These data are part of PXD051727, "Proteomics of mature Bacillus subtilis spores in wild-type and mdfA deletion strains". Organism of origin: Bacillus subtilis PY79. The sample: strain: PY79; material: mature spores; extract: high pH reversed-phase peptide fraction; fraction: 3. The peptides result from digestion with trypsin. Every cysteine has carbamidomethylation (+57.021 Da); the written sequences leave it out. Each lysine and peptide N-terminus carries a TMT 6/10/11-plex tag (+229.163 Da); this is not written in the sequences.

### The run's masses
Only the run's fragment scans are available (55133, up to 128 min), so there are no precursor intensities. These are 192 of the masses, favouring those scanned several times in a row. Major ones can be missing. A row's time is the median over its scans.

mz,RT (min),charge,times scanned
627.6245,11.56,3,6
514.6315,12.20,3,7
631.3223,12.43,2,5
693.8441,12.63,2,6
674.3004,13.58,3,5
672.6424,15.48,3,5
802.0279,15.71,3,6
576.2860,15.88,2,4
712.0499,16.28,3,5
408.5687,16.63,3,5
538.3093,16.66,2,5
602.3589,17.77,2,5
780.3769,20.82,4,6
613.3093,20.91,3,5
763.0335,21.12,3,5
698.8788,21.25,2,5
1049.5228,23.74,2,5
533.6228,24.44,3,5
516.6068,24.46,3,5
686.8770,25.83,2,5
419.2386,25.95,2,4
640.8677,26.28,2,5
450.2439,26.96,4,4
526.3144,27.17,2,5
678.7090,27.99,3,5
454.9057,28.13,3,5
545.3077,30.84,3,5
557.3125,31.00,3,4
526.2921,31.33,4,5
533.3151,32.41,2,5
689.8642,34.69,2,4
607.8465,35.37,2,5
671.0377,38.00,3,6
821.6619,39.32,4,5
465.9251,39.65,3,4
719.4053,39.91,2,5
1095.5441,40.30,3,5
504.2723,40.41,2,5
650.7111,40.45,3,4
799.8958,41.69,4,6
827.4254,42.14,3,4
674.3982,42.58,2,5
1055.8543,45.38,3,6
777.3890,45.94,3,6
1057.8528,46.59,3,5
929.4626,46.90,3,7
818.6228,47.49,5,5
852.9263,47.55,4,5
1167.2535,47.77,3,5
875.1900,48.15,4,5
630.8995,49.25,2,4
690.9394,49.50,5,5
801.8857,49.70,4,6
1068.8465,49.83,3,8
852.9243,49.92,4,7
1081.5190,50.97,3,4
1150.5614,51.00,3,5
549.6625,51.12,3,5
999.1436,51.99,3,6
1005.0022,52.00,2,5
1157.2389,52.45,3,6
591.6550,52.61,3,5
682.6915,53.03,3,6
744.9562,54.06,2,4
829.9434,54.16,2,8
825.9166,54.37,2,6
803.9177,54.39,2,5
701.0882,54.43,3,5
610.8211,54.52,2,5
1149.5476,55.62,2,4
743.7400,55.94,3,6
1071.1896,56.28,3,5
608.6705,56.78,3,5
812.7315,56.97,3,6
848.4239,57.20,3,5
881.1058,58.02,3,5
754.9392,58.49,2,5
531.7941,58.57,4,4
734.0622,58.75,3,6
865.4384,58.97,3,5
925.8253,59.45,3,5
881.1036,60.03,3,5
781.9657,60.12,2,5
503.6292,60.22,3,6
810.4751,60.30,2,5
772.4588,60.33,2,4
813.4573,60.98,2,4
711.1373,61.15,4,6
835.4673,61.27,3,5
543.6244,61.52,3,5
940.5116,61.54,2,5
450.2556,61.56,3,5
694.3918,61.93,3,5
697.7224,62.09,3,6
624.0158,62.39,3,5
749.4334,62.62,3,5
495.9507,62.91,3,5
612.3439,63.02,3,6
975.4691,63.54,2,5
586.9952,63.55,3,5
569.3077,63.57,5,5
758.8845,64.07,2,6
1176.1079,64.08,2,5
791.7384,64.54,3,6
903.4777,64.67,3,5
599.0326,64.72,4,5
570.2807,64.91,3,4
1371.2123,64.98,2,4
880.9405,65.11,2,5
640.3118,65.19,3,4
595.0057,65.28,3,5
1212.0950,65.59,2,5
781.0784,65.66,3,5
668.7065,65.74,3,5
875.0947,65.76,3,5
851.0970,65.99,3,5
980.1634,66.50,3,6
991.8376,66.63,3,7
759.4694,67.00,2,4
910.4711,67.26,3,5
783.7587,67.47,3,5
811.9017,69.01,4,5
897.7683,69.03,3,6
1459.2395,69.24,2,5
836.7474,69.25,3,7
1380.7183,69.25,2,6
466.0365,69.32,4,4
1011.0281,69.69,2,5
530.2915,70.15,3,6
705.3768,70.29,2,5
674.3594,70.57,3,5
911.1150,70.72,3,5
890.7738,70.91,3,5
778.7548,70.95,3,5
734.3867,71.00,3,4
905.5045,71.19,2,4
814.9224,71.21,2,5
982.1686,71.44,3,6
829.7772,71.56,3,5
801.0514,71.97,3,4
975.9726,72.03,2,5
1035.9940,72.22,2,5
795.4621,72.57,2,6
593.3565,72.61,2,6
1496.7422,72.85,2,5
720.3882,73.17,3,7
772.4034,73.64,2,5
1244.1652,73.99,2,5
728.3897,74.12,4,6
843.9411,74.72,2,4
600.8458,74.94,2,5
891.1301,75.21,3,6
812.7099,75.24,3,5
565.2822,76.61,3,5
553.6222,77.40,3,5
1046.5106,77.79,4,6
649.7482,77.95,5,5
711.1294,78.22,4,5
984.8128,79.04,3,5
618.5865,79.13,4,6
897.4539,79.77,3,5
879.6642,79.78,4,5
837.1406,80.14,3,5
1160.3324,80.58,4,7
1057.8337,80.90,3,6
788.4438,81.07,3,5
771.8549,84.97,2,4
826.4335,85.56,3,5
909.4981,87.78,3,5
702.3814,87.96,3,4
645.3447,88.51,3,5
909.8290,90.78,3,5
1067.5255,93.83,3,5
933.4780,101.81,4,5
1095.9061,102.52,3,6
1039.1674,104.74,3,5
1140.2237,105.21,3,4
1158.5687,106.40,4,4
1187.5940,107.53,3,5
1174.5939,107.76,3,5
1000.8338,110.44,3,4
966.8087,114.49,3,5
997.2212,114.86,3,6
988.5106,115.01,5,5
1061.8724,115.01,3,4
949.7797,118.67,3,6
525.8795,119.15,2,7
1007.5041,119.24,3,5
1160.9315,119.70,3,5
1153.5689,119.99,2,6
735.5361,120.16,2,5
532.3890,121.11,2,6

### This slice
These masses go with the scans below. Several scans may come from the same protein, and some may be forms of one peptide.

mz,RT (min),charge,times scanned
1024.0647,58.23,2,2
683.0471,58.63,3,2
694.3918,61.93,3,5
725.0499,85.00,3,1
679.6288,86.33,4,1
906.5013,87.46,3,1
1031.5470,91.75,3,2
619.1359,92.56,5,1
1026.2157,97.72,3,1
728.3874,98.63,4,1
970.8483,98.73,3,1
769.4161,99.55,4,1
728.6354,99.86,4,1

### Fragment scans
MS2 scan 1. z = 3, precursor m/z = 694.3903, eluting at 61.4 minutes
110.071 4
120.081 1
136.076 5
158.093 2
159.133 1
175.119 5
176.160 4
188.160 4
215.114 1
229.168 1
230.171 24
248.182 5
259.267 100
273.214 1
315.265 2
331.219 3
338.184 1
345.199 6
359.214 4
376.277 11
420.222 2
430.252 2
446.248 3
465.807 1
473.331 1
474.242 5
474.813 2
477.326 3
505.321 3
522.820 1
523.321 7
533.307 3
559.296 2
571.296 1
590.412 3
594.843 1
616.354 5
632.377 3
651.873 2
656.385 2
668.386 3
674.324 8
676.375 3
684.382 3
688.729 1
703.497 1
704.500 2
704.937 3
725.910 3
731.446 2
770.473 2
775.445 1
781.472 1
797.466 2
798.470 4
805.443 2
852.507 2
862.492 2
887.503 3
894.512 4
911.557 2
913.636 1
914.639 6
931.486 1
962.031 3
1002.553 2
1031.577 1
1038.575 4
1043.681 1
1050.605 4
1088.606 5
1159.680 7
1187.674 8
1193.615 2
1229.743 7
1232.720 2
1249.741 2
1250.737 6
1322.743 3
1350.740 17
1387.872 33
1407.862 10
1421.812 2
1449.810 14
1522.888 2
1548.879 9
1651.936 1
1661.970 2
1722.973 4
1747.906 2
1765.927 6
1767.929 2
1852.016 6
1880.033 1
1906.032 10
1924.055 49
Likeliest peptide: EAEDKGVYVVISTGR
How sure: confident
Protein: 5-amino-6-(5-phospho-D-ribitylamino)uracil phosphatase YcsE (ycsE, P42962)
Peak annotations: 136.076 imm Y, 158.093 y1-NH3, 175.119 y1, 215.114 y2-NH3, 230.171 whole tag, 331.219 a1, 359.214 b1, 420.222 y4, 430.252 b2, 533.307 y5, 559.296 b3, 632.377 y6, 674.324 b4, 688.729 precursor-NH3(3+), 731.446 y7, 894.512 y8, 1031.577 b5, 1050.605 y10, 1088.606 b6, 1159.680 a7, 1187.674 b7, 1322.743 a8, 1350.740 b8, 1407.862 y11, 1421.812 a9, 1449.810 b9, 1522.888 y12, 1548.879 b10, 1651.936 y13, 1661.970 b11, 1722.973 y14

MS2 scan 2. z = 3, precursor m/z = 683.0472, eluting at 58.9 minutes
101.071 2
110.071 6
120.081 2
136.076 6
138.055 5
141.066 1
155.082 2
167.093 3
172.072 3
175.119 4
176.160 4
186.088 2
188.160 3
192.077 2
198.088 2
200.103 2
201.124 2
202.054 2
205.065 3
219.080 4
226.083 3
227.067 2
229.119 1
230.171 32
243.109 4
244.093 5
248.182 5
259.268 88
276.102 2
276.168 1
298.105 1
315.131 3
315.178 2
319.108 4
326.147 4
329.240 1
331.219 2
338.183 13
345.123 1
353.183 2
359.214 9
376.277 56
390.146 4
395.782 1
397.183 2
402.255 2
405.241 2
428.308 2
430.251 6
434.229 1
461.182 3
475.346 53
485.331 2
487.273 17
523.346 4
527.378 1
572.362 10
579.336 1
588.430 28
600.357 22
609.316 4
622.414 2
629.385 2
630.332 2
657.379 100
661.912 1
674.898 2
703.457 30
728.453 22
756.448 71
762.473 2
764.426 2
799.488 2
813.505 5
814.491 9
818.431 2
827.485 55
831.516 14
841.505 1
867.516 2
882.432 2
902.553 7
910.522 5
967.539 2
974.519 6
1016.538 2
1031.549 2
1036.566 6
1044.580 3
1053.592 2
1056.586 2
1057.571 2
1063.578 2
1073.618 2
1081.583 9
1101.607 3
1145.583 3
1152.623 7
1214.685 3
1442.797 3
Likeliest peptide: EAGLGVAM(+15.99)GNAQDIVK
How sure: confident
Protein: 5-amino-6-(5-phospho-D-ribitylamino)uracil phosphatase YcsE (ycsE, P42962)
Peak annotations: 101.071 imm Q, 172.072 internal GN, 186.088 internal NA, 200.103 internal AQ, 201.124 internal DI-CO, 205.065 internal M(+15.99)G, 219.080 internal AM(+15.99), 229.119 internal DI, 230.171 whole tag, 243.109 internal GNA, 244.093 internal QD, 276.102 internal AM(+15.99)G, 315.131 internal AQD, 319.108 internal M(+15.99)GN, 331.219 a1, 359.214 b1, 376.277 y1, 390.146 internal AM(+15.99)GN, 402.255 a2, 430.251 b2, 475.346 y2, 487.273 b3, 572.362 a4, 588.430 y3, 600.357 b4, 629.385 a5, 657.379 b5, 703.457 y4, 728.453 a6, 756.448 b6, 799.488 a7, 813.505 y5-H2O, 814.491 y5-NH3, 827.485 b7, 831.516 y5, 902.553 y6, 910.522 b8-CH4SO, 967.539 b9-CH4SO, 974.519 b8, 1031.549 b9, 1056.586 y8-NH3, 1073.618 y8, 1081.583 b10-CH4SO, 1145.583 b10, 1152.623 b11-CH4SO

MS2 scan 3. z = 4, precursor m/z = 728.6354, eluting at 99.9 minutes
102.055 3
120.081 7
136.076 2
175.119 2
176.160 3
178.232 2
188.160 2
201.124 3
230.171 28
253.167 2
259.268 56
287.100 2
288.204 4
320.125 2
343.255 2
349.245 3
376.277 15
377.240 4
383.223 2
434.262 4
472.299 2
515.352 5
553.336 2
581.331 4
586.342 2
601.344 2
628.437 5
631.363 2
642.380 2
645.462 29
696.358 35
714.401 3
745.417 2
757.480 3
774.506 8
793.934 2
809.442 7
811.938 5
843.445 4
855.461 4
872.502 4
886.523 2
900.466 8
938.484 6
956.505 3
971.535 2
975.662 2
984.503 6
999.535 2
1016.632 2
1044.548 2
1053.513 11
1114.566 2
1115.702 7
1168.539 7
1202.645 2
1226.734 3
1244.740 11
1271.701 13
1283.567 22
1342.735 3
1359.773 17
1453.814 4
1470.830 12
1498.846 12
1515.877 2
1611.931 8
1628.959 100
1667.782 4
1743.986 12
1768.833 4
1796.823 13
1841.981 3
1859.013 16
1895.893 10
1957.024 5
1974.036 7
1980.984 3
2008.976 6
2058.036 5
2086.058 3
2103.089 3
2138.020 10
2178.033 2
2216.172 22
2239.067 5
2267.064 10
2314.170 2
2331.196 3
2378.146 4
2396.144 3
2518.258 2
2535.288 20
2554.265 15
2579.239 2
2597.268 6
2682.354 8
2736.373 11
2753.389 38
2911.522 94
Likeliest peptide: FGFDIEDDDIRN(+0.98)EVLEELRK
How sure: confident
Protein: 5-amino-6-(5-phospho-D-ribitylamino)uracil phosphatase YcsE (ycsE, P42962)
Peak annotations: 102.055 imm E, 120.081 imm F, 230.171 whole tag, 320.125 internal GFD, 349.245 a1, 376.277 y1, 377.240 b1, 434.262 b2, 515.352 y2-NH3, 553.336 a3, 581.331 b3, 628.437 y3-NH3, 645.462 y3, 696.358 b4, 757.480 y4-NH3, 774.506 y4, 809.442 b5, 872.502 y12(2+), 886.523 y5-NH3, 938.484 b6, 1016.632 y6, 1053.513 b7, 1115.702 y7, 1168.539 b8, 1226.734 y8-H2O, 1244.740 y8, 1283.567 b9, 1342.735 y9-NH3, 1359.773 y9, 1498.846 y10-NH3, 1515.877 y10, 1611.931 y11-NH3, 1628.959 y11, 1667.782 b12, 1743.986 y12, 1768.833 a13, 1796.823 b13, 1841.981 y13-NH3, 1859.013 y13, 1895.893 b14, 1957.024 y14-NH3, 1974.036 y14, 1980.984 a15, 2008.976 b15, 2086.058 y15-NH3, 2103.089 y15, 2138.020 b16, 2216.172 y16, 2239.067 a17, 2267.064 b17, 2314.170 y17-NH3, 2331.196 y17, 2518.258 b19-H2O, 2535.288 y19, 2911.522 precursor

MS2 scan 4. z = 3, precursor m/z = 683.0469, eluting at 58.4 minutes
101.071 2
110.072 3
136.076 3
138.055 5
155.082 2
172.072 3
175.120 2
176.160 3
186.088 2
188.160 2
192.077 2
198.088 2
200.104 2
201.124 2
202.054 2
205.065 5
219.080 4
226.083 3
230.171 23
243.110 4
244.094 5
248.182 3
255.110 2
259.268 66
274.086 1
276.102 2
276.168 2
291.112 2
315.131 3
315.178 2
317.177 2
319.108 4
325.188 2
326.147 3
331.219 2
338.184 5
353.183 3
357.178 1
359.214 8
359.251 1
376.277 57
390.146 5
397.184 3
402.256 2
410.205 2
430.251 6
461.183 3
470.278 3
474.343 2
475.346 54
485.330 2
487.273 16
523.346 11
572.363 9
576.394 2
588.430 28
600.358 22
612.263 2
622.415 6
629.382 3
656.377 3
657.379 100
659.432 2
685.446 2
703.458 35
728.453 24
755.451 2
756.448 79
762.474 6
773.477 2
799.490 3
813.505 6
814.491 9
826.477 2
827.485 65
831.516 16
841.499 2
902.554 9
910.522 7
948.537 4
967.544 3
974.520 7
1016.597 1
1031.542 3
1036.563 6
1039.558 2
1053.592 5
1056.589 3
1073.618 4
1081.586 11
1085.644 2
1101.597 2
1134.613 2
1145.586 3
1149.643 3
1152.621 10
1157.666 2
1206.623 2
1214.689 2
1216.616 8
Same precursor as scan 2. The peaks in common include scan 2's b10, y1, y2, y3, y4, y5, y6 and y8.
Likeliest peptide: EAGLGVAM(+15.99)GNAQDIVK
How sure: confident
Protein: 5-amino-6-(5-phospho-D-ribitylamino)uracil phosphatase YcsE (ycsE, P42962)
Peak annotations: 101.071 imm Q, 172.072 internal GN, 186.088 internal NA, 200.104 internal AQ, 205.065 internal M(+15.99)G, 219.080 internal AM(+15.99), 230.171 whole tag, 243.110 internal GNA, 244.094 internal QD, 276.102 internal AM(+15.99)G, 315.131 internal AQD, 319.108 internal M(+15.99)GN, 331.219 a1, 357.178 internal QDI, 359.214 b1, 359.251 y1-NH3, 376.277 y1, 390.146 internal AM(+15.99)GN, 402.256 a2, 430.251 b2, 475.346 y2, 487.273 b3, 572.363 a4, 588.430 y3, 600.358 b4, 629.382 a5, 657.379 b5, 685.446 y4-H2O, 703.458 y4, 728.453 a6, 756.448 b6, 799.490 a7, 813.505 y5-H2O, 814.491 y5-NH3, 827.485 b7, 831.516 y5, 902.554 y6, 910.522 b8-CH4SO, 967.544 b9-CH4SO, 974.520 b8, 1016.597 y7, 1031.542 b9, 1056.589 y8-NH3, 1073.618 y8, 1081.586 b10-CH4SO, 1145.586 b10, 1152.621 b11-CH4SO, 1216.616 b11

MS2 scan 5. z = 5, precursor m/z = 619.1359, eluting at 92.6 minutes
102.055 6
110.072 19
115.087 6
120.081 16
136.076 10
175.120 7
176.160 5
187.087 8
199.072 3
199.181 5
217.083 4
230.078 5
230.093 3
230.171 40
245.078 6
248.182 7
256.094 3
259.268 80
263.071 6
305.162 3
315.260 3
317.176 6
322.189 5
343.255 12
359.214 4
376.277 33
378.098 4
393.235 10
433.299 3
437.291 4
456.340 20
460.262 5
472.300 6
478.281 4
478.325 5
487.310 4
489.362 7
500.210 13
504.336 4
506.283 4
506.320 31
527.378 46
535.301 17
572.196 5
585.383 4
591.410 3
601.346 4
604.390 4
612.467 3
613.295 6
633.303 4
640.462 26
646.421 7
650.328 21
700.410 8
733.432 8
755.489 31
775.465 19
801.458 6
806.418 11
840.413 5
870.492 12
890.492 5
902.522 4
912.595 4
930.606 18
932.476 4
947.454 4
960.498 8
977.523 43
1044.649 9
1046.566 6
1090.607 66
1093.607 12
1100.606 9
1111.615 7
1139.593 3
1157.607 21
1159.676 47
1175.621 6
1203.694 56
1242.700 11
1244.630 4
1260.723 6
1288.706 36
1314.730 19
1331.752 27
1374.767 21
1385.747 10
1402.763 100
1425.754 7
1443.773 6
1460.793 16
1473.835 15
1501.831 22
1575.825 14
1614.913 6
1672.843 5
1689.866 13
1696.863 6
Likeliest peptide: LIAIDM(+15.99)DGTLLNDEQLISDENRK as its M+1 isotope
How sure: confident
Protein: 5-amino-6-(5-phospho-D-ribitylamino)uracil phosphatase YcsE (ycsE, P42962)
Peak annotations: 102.055 imm E, 217.083 internal DE-CO, 230.078 internal ND, 230.171 whole tag, 245.078 internal DE, 263.071 internal DM(+15.99), 315.260 a1, 343.255 b1, 376.277 y1, 378.098 internal DM(+15.99)D, 456.340 b2, 527.378 b3, 612.467 a4, 640.462 b4, 646.421 y3, 755.489 b5, 775.465 y4, 890.492 y5, 902.522 b6, 960.498 y6-NH3, 977.523 y6, 1090.607 y7, 1157.607 b9-H2O, 1175.621 b9, 1203.694 y8, 1288.706 b10, 1314.730 y9-NH3, 1331.752 y9, 1443.773 y10-NH3, 1460.793 y10, 1575.825 y11, 1672.843 y12-NH3, 1689.866 y12

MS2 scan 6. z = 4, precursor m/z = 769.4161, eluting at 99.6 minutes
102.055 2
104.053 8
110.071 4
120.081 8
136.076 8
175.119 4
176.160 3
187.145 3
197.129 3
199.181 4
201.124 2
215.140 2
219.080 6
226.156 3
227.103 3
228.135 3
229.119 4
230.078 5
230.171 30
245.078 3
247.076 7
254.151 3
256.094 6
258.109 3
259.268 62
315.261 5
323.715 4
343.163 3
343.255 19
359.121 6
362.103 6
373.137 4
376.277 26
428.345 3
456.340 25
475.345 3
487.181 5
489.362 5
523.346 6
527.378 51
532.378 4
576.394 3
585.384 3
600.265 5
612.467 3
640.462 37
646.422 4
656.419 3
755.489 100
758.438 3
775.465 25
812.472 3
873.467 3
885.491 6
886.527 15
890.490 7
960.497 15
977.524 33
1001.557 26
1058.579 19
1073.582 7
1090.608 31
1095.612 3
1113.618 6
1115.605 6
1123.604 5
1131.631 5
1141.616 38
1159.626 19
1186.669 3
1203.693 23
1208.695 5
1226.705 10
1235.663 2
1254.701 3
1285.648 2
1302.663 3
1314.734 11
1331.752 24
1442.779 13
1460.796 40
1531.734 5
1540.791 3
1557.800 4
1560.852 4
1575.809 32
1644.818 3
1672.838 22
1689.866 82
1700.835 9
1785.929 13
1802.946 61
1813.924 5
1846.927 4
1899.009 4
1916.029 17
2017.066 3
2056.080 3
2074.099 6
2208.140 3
Likeliest peptide: LIAIDMDGTLLNDEQLISDENRK
How sure: confident
Protein: 5-amino-6-(5-phospho-D-ribitylamino)uracil phosphatase YcsE (ycsE, P42962)
Peak annotations: 102.055 imm E, 104.053 imm M, 187.145 internal TL-CO, 197.129 internal TL-H2O, 201.124 internal IS, 215.140 internal TL, 219.080 internal DM-CO, 228.135 internal LN, 229.119 internal ID, 230.078 internal ND, 230.171 whole tag, 245.078 internal DE, 247.076 internal DM, 258.109 internal EQ, 315.261 a1, 323.715 y3(2+), 343.163 internal LND, 343.255 b1, 359.121 internal NDE, 362.103 internal DMD, 373.137 internal DEQ, 376.277 y1, 428.345 a2, 456.340 b2, 487.181 internal NDEQ, 527.378 b3, 532.378 y2, 612.467 a4, 640.462 b4, 646.422 y3, 755.489 b5, 758.438 y4-NH3, 775.465 y4, 873.467 y5-NH3, 886.527 b6, 890.490 y5, 960.497 y6-NH3, 977.524 y6, 1001.557 b7, 1058.579 b8, 1073.582 y7-NH3, 1090.608 y7, 1131.631 a9, 1141.616 b9-H2O, 1159.626 b9, 1186.669 y8-NH3, 1203.693 y8, 1254.701 b10-H2O, 1314.734 y9-NH3, 1331.752 y9, 1442.779 y10-H2O, 1460.796 y10, 1557.800 y11-H2O, 1575.809 y11, 1672.838 y12-NH3, 1689.866 y12, 1785.929 y13-NH3, 1802.946 y13, 1899.009 y14-NH3, 1916.029 y14, 2017.066 y15, 2056.080 y16-H2O, 2074.099 y16

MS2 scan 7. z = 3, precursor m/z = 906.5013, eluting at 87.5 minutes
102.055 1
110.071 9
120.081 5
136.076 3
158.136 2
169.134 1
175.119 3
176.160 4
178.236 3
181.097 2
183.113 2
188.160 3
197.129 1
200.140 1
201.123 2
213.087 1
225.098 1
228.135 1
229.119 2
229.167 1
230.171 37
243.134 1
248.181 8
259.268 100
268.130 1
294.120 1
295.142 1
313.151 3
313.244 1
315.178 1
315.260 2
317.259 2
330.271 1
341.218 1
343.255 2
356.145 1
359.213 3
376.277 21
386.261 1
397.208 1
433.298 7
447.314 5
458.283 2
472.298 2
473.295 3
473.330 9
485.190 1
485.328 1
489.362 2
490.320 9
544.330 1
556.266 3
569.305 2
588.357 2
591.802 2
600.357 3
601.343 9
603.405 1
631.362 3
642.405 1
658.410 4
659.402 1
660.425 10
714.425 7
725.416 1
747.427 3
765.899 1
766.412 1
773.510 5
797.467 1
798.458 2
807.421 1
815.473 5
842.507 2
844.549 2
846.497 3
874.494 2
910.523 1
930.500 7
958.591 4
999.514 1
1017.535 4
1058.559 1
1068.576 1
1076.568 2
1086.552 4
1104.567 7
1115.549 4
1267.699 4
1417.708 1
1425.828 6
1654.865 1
Likeliest peptide: ELEITN(+0.98)SSPTNIEVNALGINK as its M+2 isotope
How sure: fairly confident
Protein: 5-amino-6-(5-phospho-D-ribitylamino)uracil phosphatase YcsE (ycsE, P42962)
Peak annotations: 102.055 imm E, 230.171 whole tag, 295.142 internal PTN-H2O, 313.151 internal PTN, 359.213 b1, 376.277 y1, 472.298 b2, 473.295 y2-NH3, 490.320 y2, 601.343 b3, 603.405 y3, 660.425 y4, 714.425 b4, 773.510 y5, 797.467 b5-H2O, 815.473 b5, 844.549 y6, 930.500 b6, 958.591 y7, 999.514 b7-H2O, 1017.535 b7, 1076.568 a8, 1086.552 b8-H2O, 1104.567 b8

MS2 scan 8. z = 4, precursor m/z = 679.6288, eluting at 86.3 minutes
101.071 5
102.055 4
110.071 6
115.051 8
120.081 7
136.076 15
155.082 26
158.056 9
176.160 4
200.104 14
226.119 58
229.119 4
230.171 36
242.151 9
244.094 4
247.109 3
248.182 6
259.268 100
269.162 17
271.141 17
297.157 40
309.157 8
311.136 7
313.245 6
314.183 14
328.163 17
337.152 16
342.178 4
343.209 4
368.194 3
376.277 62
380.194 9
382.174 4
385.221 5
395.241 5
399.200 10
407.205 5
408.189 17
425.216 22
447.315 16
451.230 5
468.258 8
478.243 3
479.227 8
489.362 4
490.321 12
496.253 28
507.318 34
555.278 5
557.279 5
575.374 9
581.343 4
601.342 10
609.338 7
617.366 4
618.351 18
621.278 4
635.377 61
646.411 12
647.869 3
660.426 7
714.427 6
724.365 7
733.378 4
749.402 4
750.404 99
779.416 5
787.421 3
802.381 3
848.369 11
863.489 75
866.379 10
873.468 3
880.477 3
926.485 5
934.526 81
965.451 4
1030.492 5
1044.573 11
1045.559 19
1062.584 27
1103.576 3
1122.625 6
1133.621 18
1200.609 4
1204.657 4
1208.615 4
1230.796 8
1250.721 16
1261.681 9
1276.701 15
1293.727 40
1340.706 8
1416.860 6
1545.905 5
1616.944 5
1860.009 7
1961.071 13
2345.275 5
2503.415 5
Likeliest peptide: ELEITNSSPTNIEVNALGINK as its M+1 isotope
How sure: tentative
Alternative assignments: ELEITNSSPTN(+0.98)IEVNALGINK (doubtful); ELEITNSSPTNIEVN(+0.98)ALGINK (doubtful)
The 1 Da shift has two readings: isotope or deamidation.
Protein: 5-amino-6-(5-phospho-D-ribitylamino)uracil phosphatase YcsE (ycsE, P42962), if the peptide is right
Peak annotations (first sequence): 102.055 imm E, 230.171 whole tag, 376.277 y1, 490.321 y2, 601.342 b3, 660.426 y4, 714.427 b4, 1103.576 b8

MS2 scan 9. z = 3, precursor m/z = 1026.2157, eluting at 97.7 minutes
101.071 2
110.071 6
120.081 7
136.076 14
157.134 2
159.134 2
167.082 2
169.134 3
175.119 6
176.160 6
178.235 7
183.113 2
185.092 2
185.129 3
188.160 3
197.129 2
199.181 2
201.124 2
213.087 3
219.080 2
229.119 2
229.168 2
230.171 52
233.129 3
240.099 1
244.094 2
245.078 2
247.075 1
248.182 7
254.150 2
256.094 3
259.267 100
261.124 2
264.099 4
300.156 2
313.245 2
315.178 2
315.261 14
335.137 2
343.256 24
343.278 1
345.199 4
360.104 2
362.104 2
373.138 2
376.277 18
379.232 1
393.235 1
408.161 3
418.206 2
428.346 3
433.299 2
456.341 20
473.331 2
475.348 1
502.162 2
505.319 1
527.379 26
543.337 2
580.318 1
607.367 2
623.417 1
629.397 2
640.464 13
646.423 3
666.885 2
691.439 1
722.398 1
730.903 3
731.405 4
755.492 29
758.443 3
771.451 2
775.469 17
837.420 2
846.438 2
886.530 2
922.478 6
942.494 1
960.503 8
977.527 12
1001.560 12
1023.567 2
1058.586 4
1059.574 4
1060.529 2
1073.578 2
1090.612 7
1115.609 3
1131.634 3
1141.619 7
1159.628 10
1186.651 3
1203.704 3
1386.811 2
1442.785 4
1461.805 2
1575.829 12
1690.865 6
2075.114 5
Likeliest peptide: LIAIDMDGTLLN(+0.98)DEQLISDENRK as its M+1 isotope
How sure: fairly confident
Protein: 5-amino-6-(5-phospho-D-ribitylamino)uracil phosphatase YcsE (ycsE, P42962)
Peak annotations: 101.071 imm Q, 157.134 internal IA-CO, 183.113 internal IS-H2O, 185.129 internal IA, 201.124 internal IS, 219.080 internal DM-CO, 229.119 internal ID, 230.171 whole tag, 244.094 internal EN, 245.078 internal DE, 247.075 internal DM, 300.156 internal AID, 315.261 a1, 343.256 b1, 360.104 internal N(+0.98)DE, 362.104 internal DMD, 373.138 internal DEQ, 376.277 y1, 379.232 y4-H2O(2+), 428.346 a2, 456.341 b2, 527.379 b3, 629.397 y3-NH3, 640.464 b4, 646.423 y3, 730.903 y10(2+), 731.405 y10(2+) isotope, 755.492 b5, 758.443 y4-NH3, 775.469 y4, 837.420 y12-NH3(2+), 886.530 b6, 960.503 y6-NH3, 977.527 y6, 1001.560 b7, 1058.586 b8, 1073.578 y7-NH3, 1090.612 y7, 1131.634 a9, 1141.619 b9-H2O, 1159.628 b9, 1203.704 y8, 1442.785 y10-H2O, 1575.829 y11, 1690.865 y12, 2075.114 y16

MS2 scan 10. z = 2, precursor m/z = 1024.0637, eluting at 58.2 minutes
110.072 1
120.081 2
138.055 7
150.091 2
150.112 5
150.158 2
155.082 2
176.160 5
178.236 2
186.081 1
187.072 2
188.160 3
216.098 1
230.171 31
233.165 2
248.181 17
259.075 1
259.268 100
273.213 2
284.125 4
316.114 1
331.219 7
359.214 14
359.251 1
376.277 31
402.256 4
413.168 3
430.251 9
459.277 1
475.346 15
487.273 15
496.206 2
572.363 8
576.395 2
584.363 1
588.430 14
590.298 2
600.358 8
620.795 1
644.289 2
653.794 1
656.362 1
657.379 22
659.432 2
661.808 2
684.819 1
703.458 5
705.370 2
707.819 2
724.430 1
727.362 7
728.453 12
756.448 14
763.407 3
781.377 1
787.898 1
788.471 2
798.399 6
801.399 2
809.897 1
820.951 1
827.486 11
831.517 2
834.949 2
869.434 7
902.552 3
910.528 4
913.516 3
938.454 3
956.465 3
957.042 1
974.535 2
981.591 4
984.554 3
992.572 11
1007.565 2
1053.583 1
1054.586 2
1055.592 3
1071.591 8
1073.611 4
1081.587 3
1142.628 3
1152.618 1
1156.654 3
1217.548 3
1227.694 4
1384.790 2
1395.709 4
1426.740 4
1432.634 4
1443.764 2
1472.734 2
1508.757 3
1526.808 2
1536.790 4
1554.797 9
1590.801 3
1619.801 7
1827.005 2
The same neutral mass as scan 4, at another charge and at about the same time. Shared peaks include that scan's b7, y1, y2, y3, y4, y5, y6 and y8.
Likeliest peptide: EAGLGVAM(+15.99)GNAQDIVK
How sure: confident
Protein: 5-amino-6-(5-phospho-D-ribitylamino)uracil phosphatase YcsE (ycsE, P42962)
Peak annotations: 230.171 whole tag, 331.219 a1, 359.214 b1, 359.251 y1-NH3, 376.277 y1, 402.256 a2, 430.251 b2, 459.277 a3, 475.346 y2, 487.273 b3, 572.363 a4, 588.430 y3, 600.358 b4, 657.379 b5, 703.458 y4, 728.453 a6, 756.448 b6, 827.486 b7, 831.517 y5, 902.552 y6, 910.528 b8-CH4SO, 1073.611 y8, 1081.587 b10-CH4SO, 1152.618 b11-CH4SO, 1156.654 y9-CH4SO, 1227.694 y10-CH4SO, 1395.709 b13-CH4SO, 1554.797 b14-H2O

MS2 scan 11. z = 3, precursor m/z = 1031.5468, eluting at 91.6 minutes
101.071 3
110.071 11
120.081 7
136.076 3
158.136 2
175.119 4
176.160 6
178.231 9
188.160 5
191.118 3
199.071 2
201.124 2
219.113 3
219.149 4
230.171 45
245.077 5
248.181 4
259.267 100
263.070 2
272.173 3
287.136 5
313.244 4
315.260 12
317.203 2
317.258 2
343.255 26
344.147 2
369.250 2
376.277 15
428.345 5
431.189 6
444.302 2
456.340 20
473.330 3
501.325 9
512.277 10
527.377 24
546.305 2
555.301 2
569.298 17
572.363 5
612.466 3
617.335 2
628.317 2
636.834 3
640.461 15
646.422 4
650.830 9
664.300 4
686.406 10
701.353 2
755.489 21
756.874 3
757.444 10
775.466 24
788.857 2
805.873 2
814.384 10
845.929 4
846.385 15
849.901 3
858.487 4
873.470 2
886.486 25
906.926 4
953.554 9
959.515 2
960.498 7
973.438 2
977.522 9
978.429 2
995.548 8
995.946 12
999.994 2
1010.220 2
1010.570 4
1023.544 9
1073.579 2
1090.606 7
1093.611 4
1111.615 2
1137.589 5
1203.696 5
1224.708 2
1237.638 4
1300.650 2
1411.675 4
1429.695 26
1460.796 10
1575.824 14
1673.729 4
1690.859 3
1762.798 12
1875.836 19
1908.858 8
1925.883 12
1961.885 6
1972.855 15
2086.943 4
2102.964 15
Likeliest peptide: LIAIDM(+15.99)DGTLLN(+0.98)DEQLISDENRK as its M+1 isotope
How sure: fairly confident
Protein: 5-amino-6-(5-phospho-D-ribitylamino)uracil phosphatase YcsE (ycsE, P42962)
Peak annotations: 101.071 imm Q, 230.171 whole tag, 315.260 a1, 343.255 b1, 344.147 internal LN(+0.98)D, 376.277 y1, 428.345 a2, 456.340 b2, 527.377 b3, 612.466 a4, 640.461 b4, 646.422 y3, 755.489 b5, 775.466 y4, 845.929 y12(2+), 873.470 y5-NH3, 953.554 b7-CH4SO, 959.515 y6-H2O, 960.498 y6-NH3, 977.522 y6, 1010.570 b8-CH4SO, 1073.579 y7-NH3, 1090.606 y7, 1203.696 y8, 1224.708 b10-CH4SO, 1460.796 y10, 1575.824 y11, 1690.859 y12

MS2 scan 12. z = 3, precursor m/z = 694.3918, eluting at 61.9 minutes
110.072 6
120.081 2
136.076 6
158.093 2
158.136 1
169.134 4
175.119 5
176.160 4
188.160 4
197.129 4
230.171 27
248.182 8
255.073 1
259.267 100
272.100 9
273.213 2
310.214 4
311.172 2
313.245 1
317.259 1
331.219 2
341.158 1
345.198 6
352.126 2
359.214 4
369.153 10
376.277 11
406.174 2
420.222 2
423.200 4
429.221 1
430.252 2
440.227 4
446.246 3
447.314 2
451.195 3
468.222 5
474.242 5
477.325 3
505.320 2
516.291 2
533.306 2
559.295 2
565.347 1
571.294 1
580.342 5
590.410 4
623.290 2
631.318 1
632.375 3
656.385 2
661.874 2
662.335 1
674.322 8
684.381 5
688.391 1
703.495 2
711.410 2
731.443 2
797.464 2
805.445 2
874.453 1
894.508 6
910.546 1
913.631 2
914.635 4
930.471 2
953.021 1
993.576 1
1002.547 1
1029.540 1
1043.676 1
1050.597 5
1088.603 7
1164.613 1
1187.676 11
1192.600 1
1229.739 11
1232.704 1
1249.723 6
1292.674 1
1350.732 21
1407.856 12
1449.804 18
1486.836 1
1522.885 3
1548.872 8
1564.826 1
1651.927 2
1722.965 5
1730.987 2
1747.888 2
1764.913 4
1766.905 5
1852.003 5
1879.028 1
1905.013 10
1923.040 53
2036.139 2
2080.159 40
Same precursor as scan 1. Shared peaks include scan 1's y6, y7, y8, y10, y11, y12, y13 and y14.
Likeliest peptide: EAEDKGVYVVISTGR
How sure: confident
Protein: 5-amino-6-(5-phospho-D-ribitylamino)uracil phosphatase YcsE (ycsE, P42962)
Peak annotations: 136.076 imm Y, 158.093 y1-NH3, 175.119 y1, 230.171 whole tag, 331.219 a1, 359.214 b1, 420.222 y4, 430.252 b2, 516.291 b5(2+), 533.306 y5, 559.295 b3, 632.375 y6, 674.322 b4, 688.391 precursor-H2O(3+), 731.443 y7, 894.508 y8, 993.576 y9, 1050.597 y10, 1088.603 b6, 1187.676 b7, 1350.732 b8, 1407.856 y11, 1449.804 b9, 1522.885 y12, 1548.872 b10, 1651.927 y13, 1722.965 y14, 1730.987 b12-H2O
Apparently also in the isolation window: DEPIILTK [z=2] - 376.277 y1, 474.242 b2, 477.325 y2, 571.294 b3, 590.410 y3, 684.381 b4, 703.495 y4, 797.464 b5, 910.546 b6, 913.631 y6

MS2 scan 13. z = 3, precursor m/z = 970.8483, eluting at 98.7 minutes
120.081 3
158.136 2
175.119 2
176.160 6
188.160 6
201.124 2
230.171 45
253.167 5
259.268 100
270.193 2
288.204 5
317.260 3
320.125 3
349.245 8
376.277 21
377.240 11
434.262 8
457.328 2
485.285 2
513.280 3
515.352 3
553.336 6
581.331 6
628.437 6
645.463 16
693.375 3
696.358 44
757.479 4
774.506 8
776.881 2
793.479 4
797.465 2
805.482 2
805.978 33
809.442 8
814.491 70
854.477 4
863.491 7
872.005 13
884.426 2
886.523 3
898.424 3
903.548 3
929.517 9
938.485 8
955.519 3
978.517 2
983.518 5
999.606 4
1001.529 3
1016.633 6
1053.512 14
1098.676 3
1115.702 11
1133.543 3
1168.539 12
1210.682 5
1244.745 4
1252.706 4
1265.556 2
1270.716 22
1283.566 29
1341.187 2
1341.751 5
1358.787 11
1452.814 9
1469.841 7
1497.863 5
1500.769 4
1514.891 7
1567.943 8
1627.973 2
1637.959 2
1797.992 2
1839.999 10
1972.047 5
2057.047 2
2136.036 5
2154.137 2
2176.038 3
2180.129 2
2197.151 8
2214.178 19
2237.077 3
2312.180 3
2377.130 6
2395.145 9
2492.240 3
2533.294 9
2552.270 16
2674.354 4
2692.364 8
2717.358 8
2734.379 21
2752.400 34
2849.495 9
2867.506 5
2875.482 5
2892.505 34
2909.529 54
Compared with scan 3, the neutral mass is about 0.99 Da lighter. The peaks in common include scan 3's b8, b9, y1, y3, y4, y6, y7 and y8. Moved by the same mass, divided by the ion's charge: that scan's y9 to 1358.787, y10 to 1514.891, y11 to 1627.973, y12(2+) to 872.005.
Likeliest peptide: FGFDIEDDDIRNEVLEELRK
How sure: confident
Protein: 5-amino-6-(5-phospho-D-ribitylamino)uracil phosphatase YcsE (ycsE, P42962)
Peak annotations: 120.081 imm F, 230.171 whole tag, 270.193 internal IR, 320.125 internal GFD, 349.245 a1, 376.277 y1, 377.240 b1, 434.262 b2, 513.280 internal IRNE, 515.352 y2-NH3, 553.336 a3, 581.331 b3, 628.437 y3-NH3, 645.463 y3, 696.358 b4, 757.479 y4-NH3, 774.506 y4, 776.881 b11(2+), 805.482 y11-H2O(2+), 805.978 y11-NH3(2+), 809.442 b5, 814.491 y11(2+), 863.491 y12-NH3(2+), 872.005 y12(2+), 886.523 y5-NH3, 898.424 b13(2+), 903.548 y5, 929.517 y13(2+), 938.485 b6, 978.517 y14-NH3(2+), 999.606 y6-NH3, 1016.633 y6, 1053.512 b7, 1098.676 y7-NH3, 1115.702 y7, 1133.543 b17(2+), 1168.539 b8, 1244.745 y8, 1265.556 b9-H2O, 1283.566 b9, 1341.751 y9-NH3, 1358.787 y9, 1497.863 y10-NH3, 1514.891 y10, 1627.973 y11

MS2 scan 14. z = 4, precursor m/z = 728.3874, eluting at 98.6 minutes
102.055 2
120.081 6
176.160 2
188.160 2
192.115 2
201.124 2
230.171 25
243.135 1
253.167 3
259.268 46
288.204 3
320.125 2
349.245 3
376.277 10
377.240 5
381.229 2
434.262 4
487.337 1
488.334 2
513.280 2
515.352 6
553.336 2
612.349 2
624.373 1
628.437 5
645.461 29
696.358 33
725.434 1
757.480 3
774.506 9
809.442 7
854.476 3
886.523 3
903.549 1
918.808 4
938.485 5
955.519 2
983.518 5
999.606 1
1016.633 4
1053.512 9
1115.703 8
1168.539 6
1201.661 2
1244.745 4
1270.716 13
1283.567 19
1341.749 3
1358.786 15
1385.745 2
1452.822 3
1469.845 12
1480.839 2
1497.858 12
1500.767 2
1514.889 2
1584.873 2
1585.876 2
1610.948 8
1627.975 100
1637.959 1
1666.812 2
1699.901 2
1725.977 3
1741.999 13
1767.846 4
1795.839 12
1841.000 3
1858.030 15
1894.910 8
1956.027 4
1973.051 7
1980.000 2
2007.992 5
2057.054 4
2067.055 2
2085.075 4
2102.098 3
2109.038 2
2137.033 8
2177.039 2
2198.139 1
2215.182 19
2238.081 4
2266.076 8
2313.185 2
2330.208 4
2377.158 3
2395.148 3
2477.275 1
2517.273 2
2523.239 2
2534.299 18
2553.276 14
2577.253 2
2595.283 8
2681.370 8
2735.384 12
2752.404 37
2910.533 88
The same neutral mass as scan 13, at another charge and at about the same time. Shared peaks include scan 13's y4, y5, y6, y7, y8, y9, y10 and y11.
Likeliest peptide: FGFDIEDDDIRNEVLEELRK
How sure: confident
Protein: 5-amino-6-(5-phospho-D-ribitylamino)uracil phosphatase YcsE (ycsE, P42962)
Peak annotations: 102.055 imm E, 120.081 imm F, 230.171 whole tag, 243.135 internal IE, 320.125 internal GFD, 349.245 a1, 376.277 y1, 377.240 b1, 434.262 b2, 513.280 internal IRNE, 515.352 y2-NH3, 553.336 a3, 628.437 y3-NH3, 645.461 y3, 696.358 b4, 757.480 y4-NH3, 774.506 y4, 809.442 b5, 886.523 y5-NH3, 903.549 y5, 938.485 b6, 999.606 y6-NH3, 1016.633 y6, 1053.512 b7, 1115.703 y7, 1168.539 b8, 1244.745 y8, 1283.567 b9, 1358.786 y9, 1497.858 y10-NH3, 1514.889 y10, 1610.948 y11-NH3, 1627.975 y11, 1725.977 y12-NH3, 1767.846 a13, 1795.839 b13, 1841.000 y13-NH3, 1858.030 y13, 1894.910 b14, 1956.027 y14-NH3, 1973.051 y14, 1980.000 a15, 2007.992 b15, 2085.075 y15-NH3, 2102.098 y15, 2109.038 a16, 2137.033 b16, 2198.139 y16-NH3, 2215.182 y16, 2238.081 a17, 2266.076 b17, 2313.185 y17-NH3, 2330.208 y17, 2477.275 y18, 2517.273 b19-H2O, 2534.299 y19, 2910.533 precursor

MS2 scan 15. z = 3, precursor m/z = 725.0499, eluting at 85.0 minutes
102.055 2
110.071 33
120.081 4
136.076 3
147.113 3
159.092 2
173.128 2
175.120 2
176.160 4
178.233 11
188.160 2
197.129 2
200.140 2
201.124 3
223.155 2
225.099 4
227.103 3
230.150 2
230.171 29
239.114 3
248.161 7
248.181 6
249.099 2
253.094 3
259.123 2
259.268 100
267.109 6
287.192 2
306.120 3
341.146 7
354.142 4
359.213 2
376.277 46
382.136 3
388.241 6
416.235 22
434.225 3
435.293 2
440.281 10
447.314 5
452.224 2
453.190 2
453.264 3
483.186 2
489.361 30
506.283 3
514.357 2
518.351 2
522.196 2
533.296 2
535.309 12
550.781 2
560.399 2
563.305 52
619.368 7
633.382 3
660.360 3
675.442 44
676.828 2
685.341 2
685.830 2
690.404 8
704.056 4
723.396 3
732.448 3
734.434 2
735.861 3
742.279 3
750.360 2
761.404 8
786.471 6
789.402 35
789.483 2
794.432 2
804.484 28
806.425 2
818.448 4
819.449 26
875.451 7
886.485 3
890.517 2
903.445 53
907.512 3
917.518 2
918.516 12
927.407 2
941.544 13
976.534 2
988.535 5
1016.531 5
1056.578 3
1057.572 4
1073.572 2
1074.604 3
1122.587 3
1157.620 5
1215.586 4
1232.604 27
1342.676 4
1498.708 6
Likeliest peptide: GEFPENITDHEWLK
How sure: confident
Protein: 5-amino-6-(5-phospho-D-ribitylamino)uracil phosphatase YcsE (ycsE, P42962)
Peak annotations: 102.055 imm E, 110.071 imm H, 120.081 imm F, 159.092 imm W, 225.099 internal DH-CO, 227.103 internal PE, 230.171 whole tag, 239.114 internal HE-CO, 249.099 internal HE-H2O, 253.094 internal DH, 267.109 internal HE, 287.192 b1, 341.146 internal PEN, 354.142 internal TDH, 376.277 y1, 382.136 internal DHE, 388.241 a2, 416.235 b2, 453.190 internal HEW, 483.186 internal TDHE, 489.361 y2, 535.309 a3, 563.305 b3, 660.360 b4, 675.442 y3, 676.828 b10-NH3(2+), 685.341 b10(2+), 761.404 a5, 786.471 y4-H2O, 789.402 b5, 804.484 y4, 875.451 a6, 903.445 b6, 941.544 y5, 988.535 a7, 1016.531 b7, 1056.578 y6, 1157.620 y7, 1215.586 b9-NH3, 1232.604 b9, 1498.708 b11

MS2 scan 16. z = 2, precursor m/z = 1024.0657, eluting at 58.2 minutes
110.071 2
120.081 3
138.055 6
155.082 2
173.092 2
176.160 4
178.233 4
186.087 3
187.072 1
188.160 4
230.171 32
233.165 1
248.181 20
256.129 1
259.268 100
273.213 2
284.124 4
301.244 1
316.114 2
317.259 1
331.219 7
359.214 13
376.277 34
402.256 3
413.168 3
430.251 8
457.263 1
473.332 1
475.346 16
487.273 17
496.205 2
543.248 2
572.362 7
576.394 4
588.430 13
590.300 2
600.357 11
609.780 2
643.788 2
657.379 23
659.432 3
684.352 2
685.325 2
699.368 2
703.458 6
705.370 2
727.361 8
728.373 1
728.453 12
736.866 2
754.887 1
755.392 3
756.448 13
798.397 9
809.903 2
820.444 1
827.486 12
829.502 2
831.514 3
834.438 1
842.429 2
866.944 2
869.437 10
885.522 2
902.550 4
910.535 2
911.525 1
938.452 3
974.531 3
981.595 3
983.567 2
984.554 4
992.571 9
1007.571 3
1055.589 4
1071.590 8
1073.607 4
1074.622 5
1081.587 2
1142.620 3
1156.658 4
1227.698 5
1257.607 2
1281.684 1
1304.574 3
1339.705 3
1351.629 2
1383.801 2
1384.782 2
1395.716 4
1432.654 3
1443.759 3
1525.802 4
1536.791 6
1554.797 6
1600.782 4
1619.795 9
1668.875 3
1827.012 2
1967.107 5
Same neutral mass as scan 4, in a different charge state and at about the same time. The peaks in common include that scan's b6, b7, y1, y2, y3, y4, y5 and y6.
Likeliest peptide: EAGLGVAM(+15.99)GNAQDIVK
How sure: confident
Protein: 5-amino-6-(5-phospho-D-ribitylamino)uracil phosphatase YcsE (ycsE, P42962)
Peak annotations: 230.171 whole tag, 331.219 a1, 359.214 b1, 376.277 y1, 402.256 a2, 430.251 b2, 475.346 y2, 487.273 b3, 572.362 a4, 588.430 y3, 600.357 b4, 657.379 b5, 703.458 y4, 728.453 a6, 756.448 b6, 827.486 b7, 831.514 y5, 885.522 y6-NH3, 902.550 y6, 1081.587 b10-CH4SO, 1156.658 y9-CH4SO, 1227.698 y10-CH4SO, 1395.716 b13-CH4SO

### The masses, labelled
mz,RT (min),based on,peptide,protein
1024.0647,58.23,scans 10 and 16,EAGLGVAM(+15.99)GNAQDIVK,ycsE
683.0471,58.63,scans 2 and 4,EAGLGVAM(+15.99)GNAQDIVK,ycsE
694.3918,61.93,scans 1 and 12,EAEDKGVYVVISTGR,ycsE
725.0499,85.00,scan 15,GEFPENITDHEWLK,ycsE
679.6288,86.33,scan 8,ELEITNSSPTNIEVNALGINK as its M+1 isotope (only a guess),"ycsE, if the peptide is right"
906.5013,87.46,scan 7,ELEITN(+0.98)SSPTNIEVNALGINK as its M+2 isotope,ycsE
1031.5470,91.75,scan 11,LIAIDM(+15.99)DGTLLN(+0.98)DEQLISDENRK as its M+1 isotope,ycsE
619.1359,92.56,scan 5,LIAIDM(+15.99)DGTLLNDEQLISDENRK as its M+1 isotope,ycsE
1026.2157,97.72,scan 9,LIAIDMDGTLLN(+0.98)DEQLISDENRK as its M+1 isotope,ycsE
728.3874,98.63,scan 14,FGFDIEDDDIRNEVLEELRK,ycsE
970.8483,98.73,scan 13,FGFDIEDDDIRNEVLEELRK,ycsE
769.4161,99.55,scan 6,LIAIDMDGTLLNDEQLISDENRK,ycsE
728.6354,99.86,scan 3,FGFDIEDDDIRN(+0.98)EVLEELRK,ycsE

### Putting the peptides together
- Scans 1, 2, 3, 4, 5, 6, 7, 9, 10, 11, 12, 13, 14, 15 and 16: 6 peptides of 5-amino-6-(5-phospho-D-ribitylamino)uracil phosphatase YcsE (ycsE, P42962). These scans cover residues 12-34, 38-52, 121-154, 157-177 and 210-225 of its 249 residues. Scan 8 may belong here too.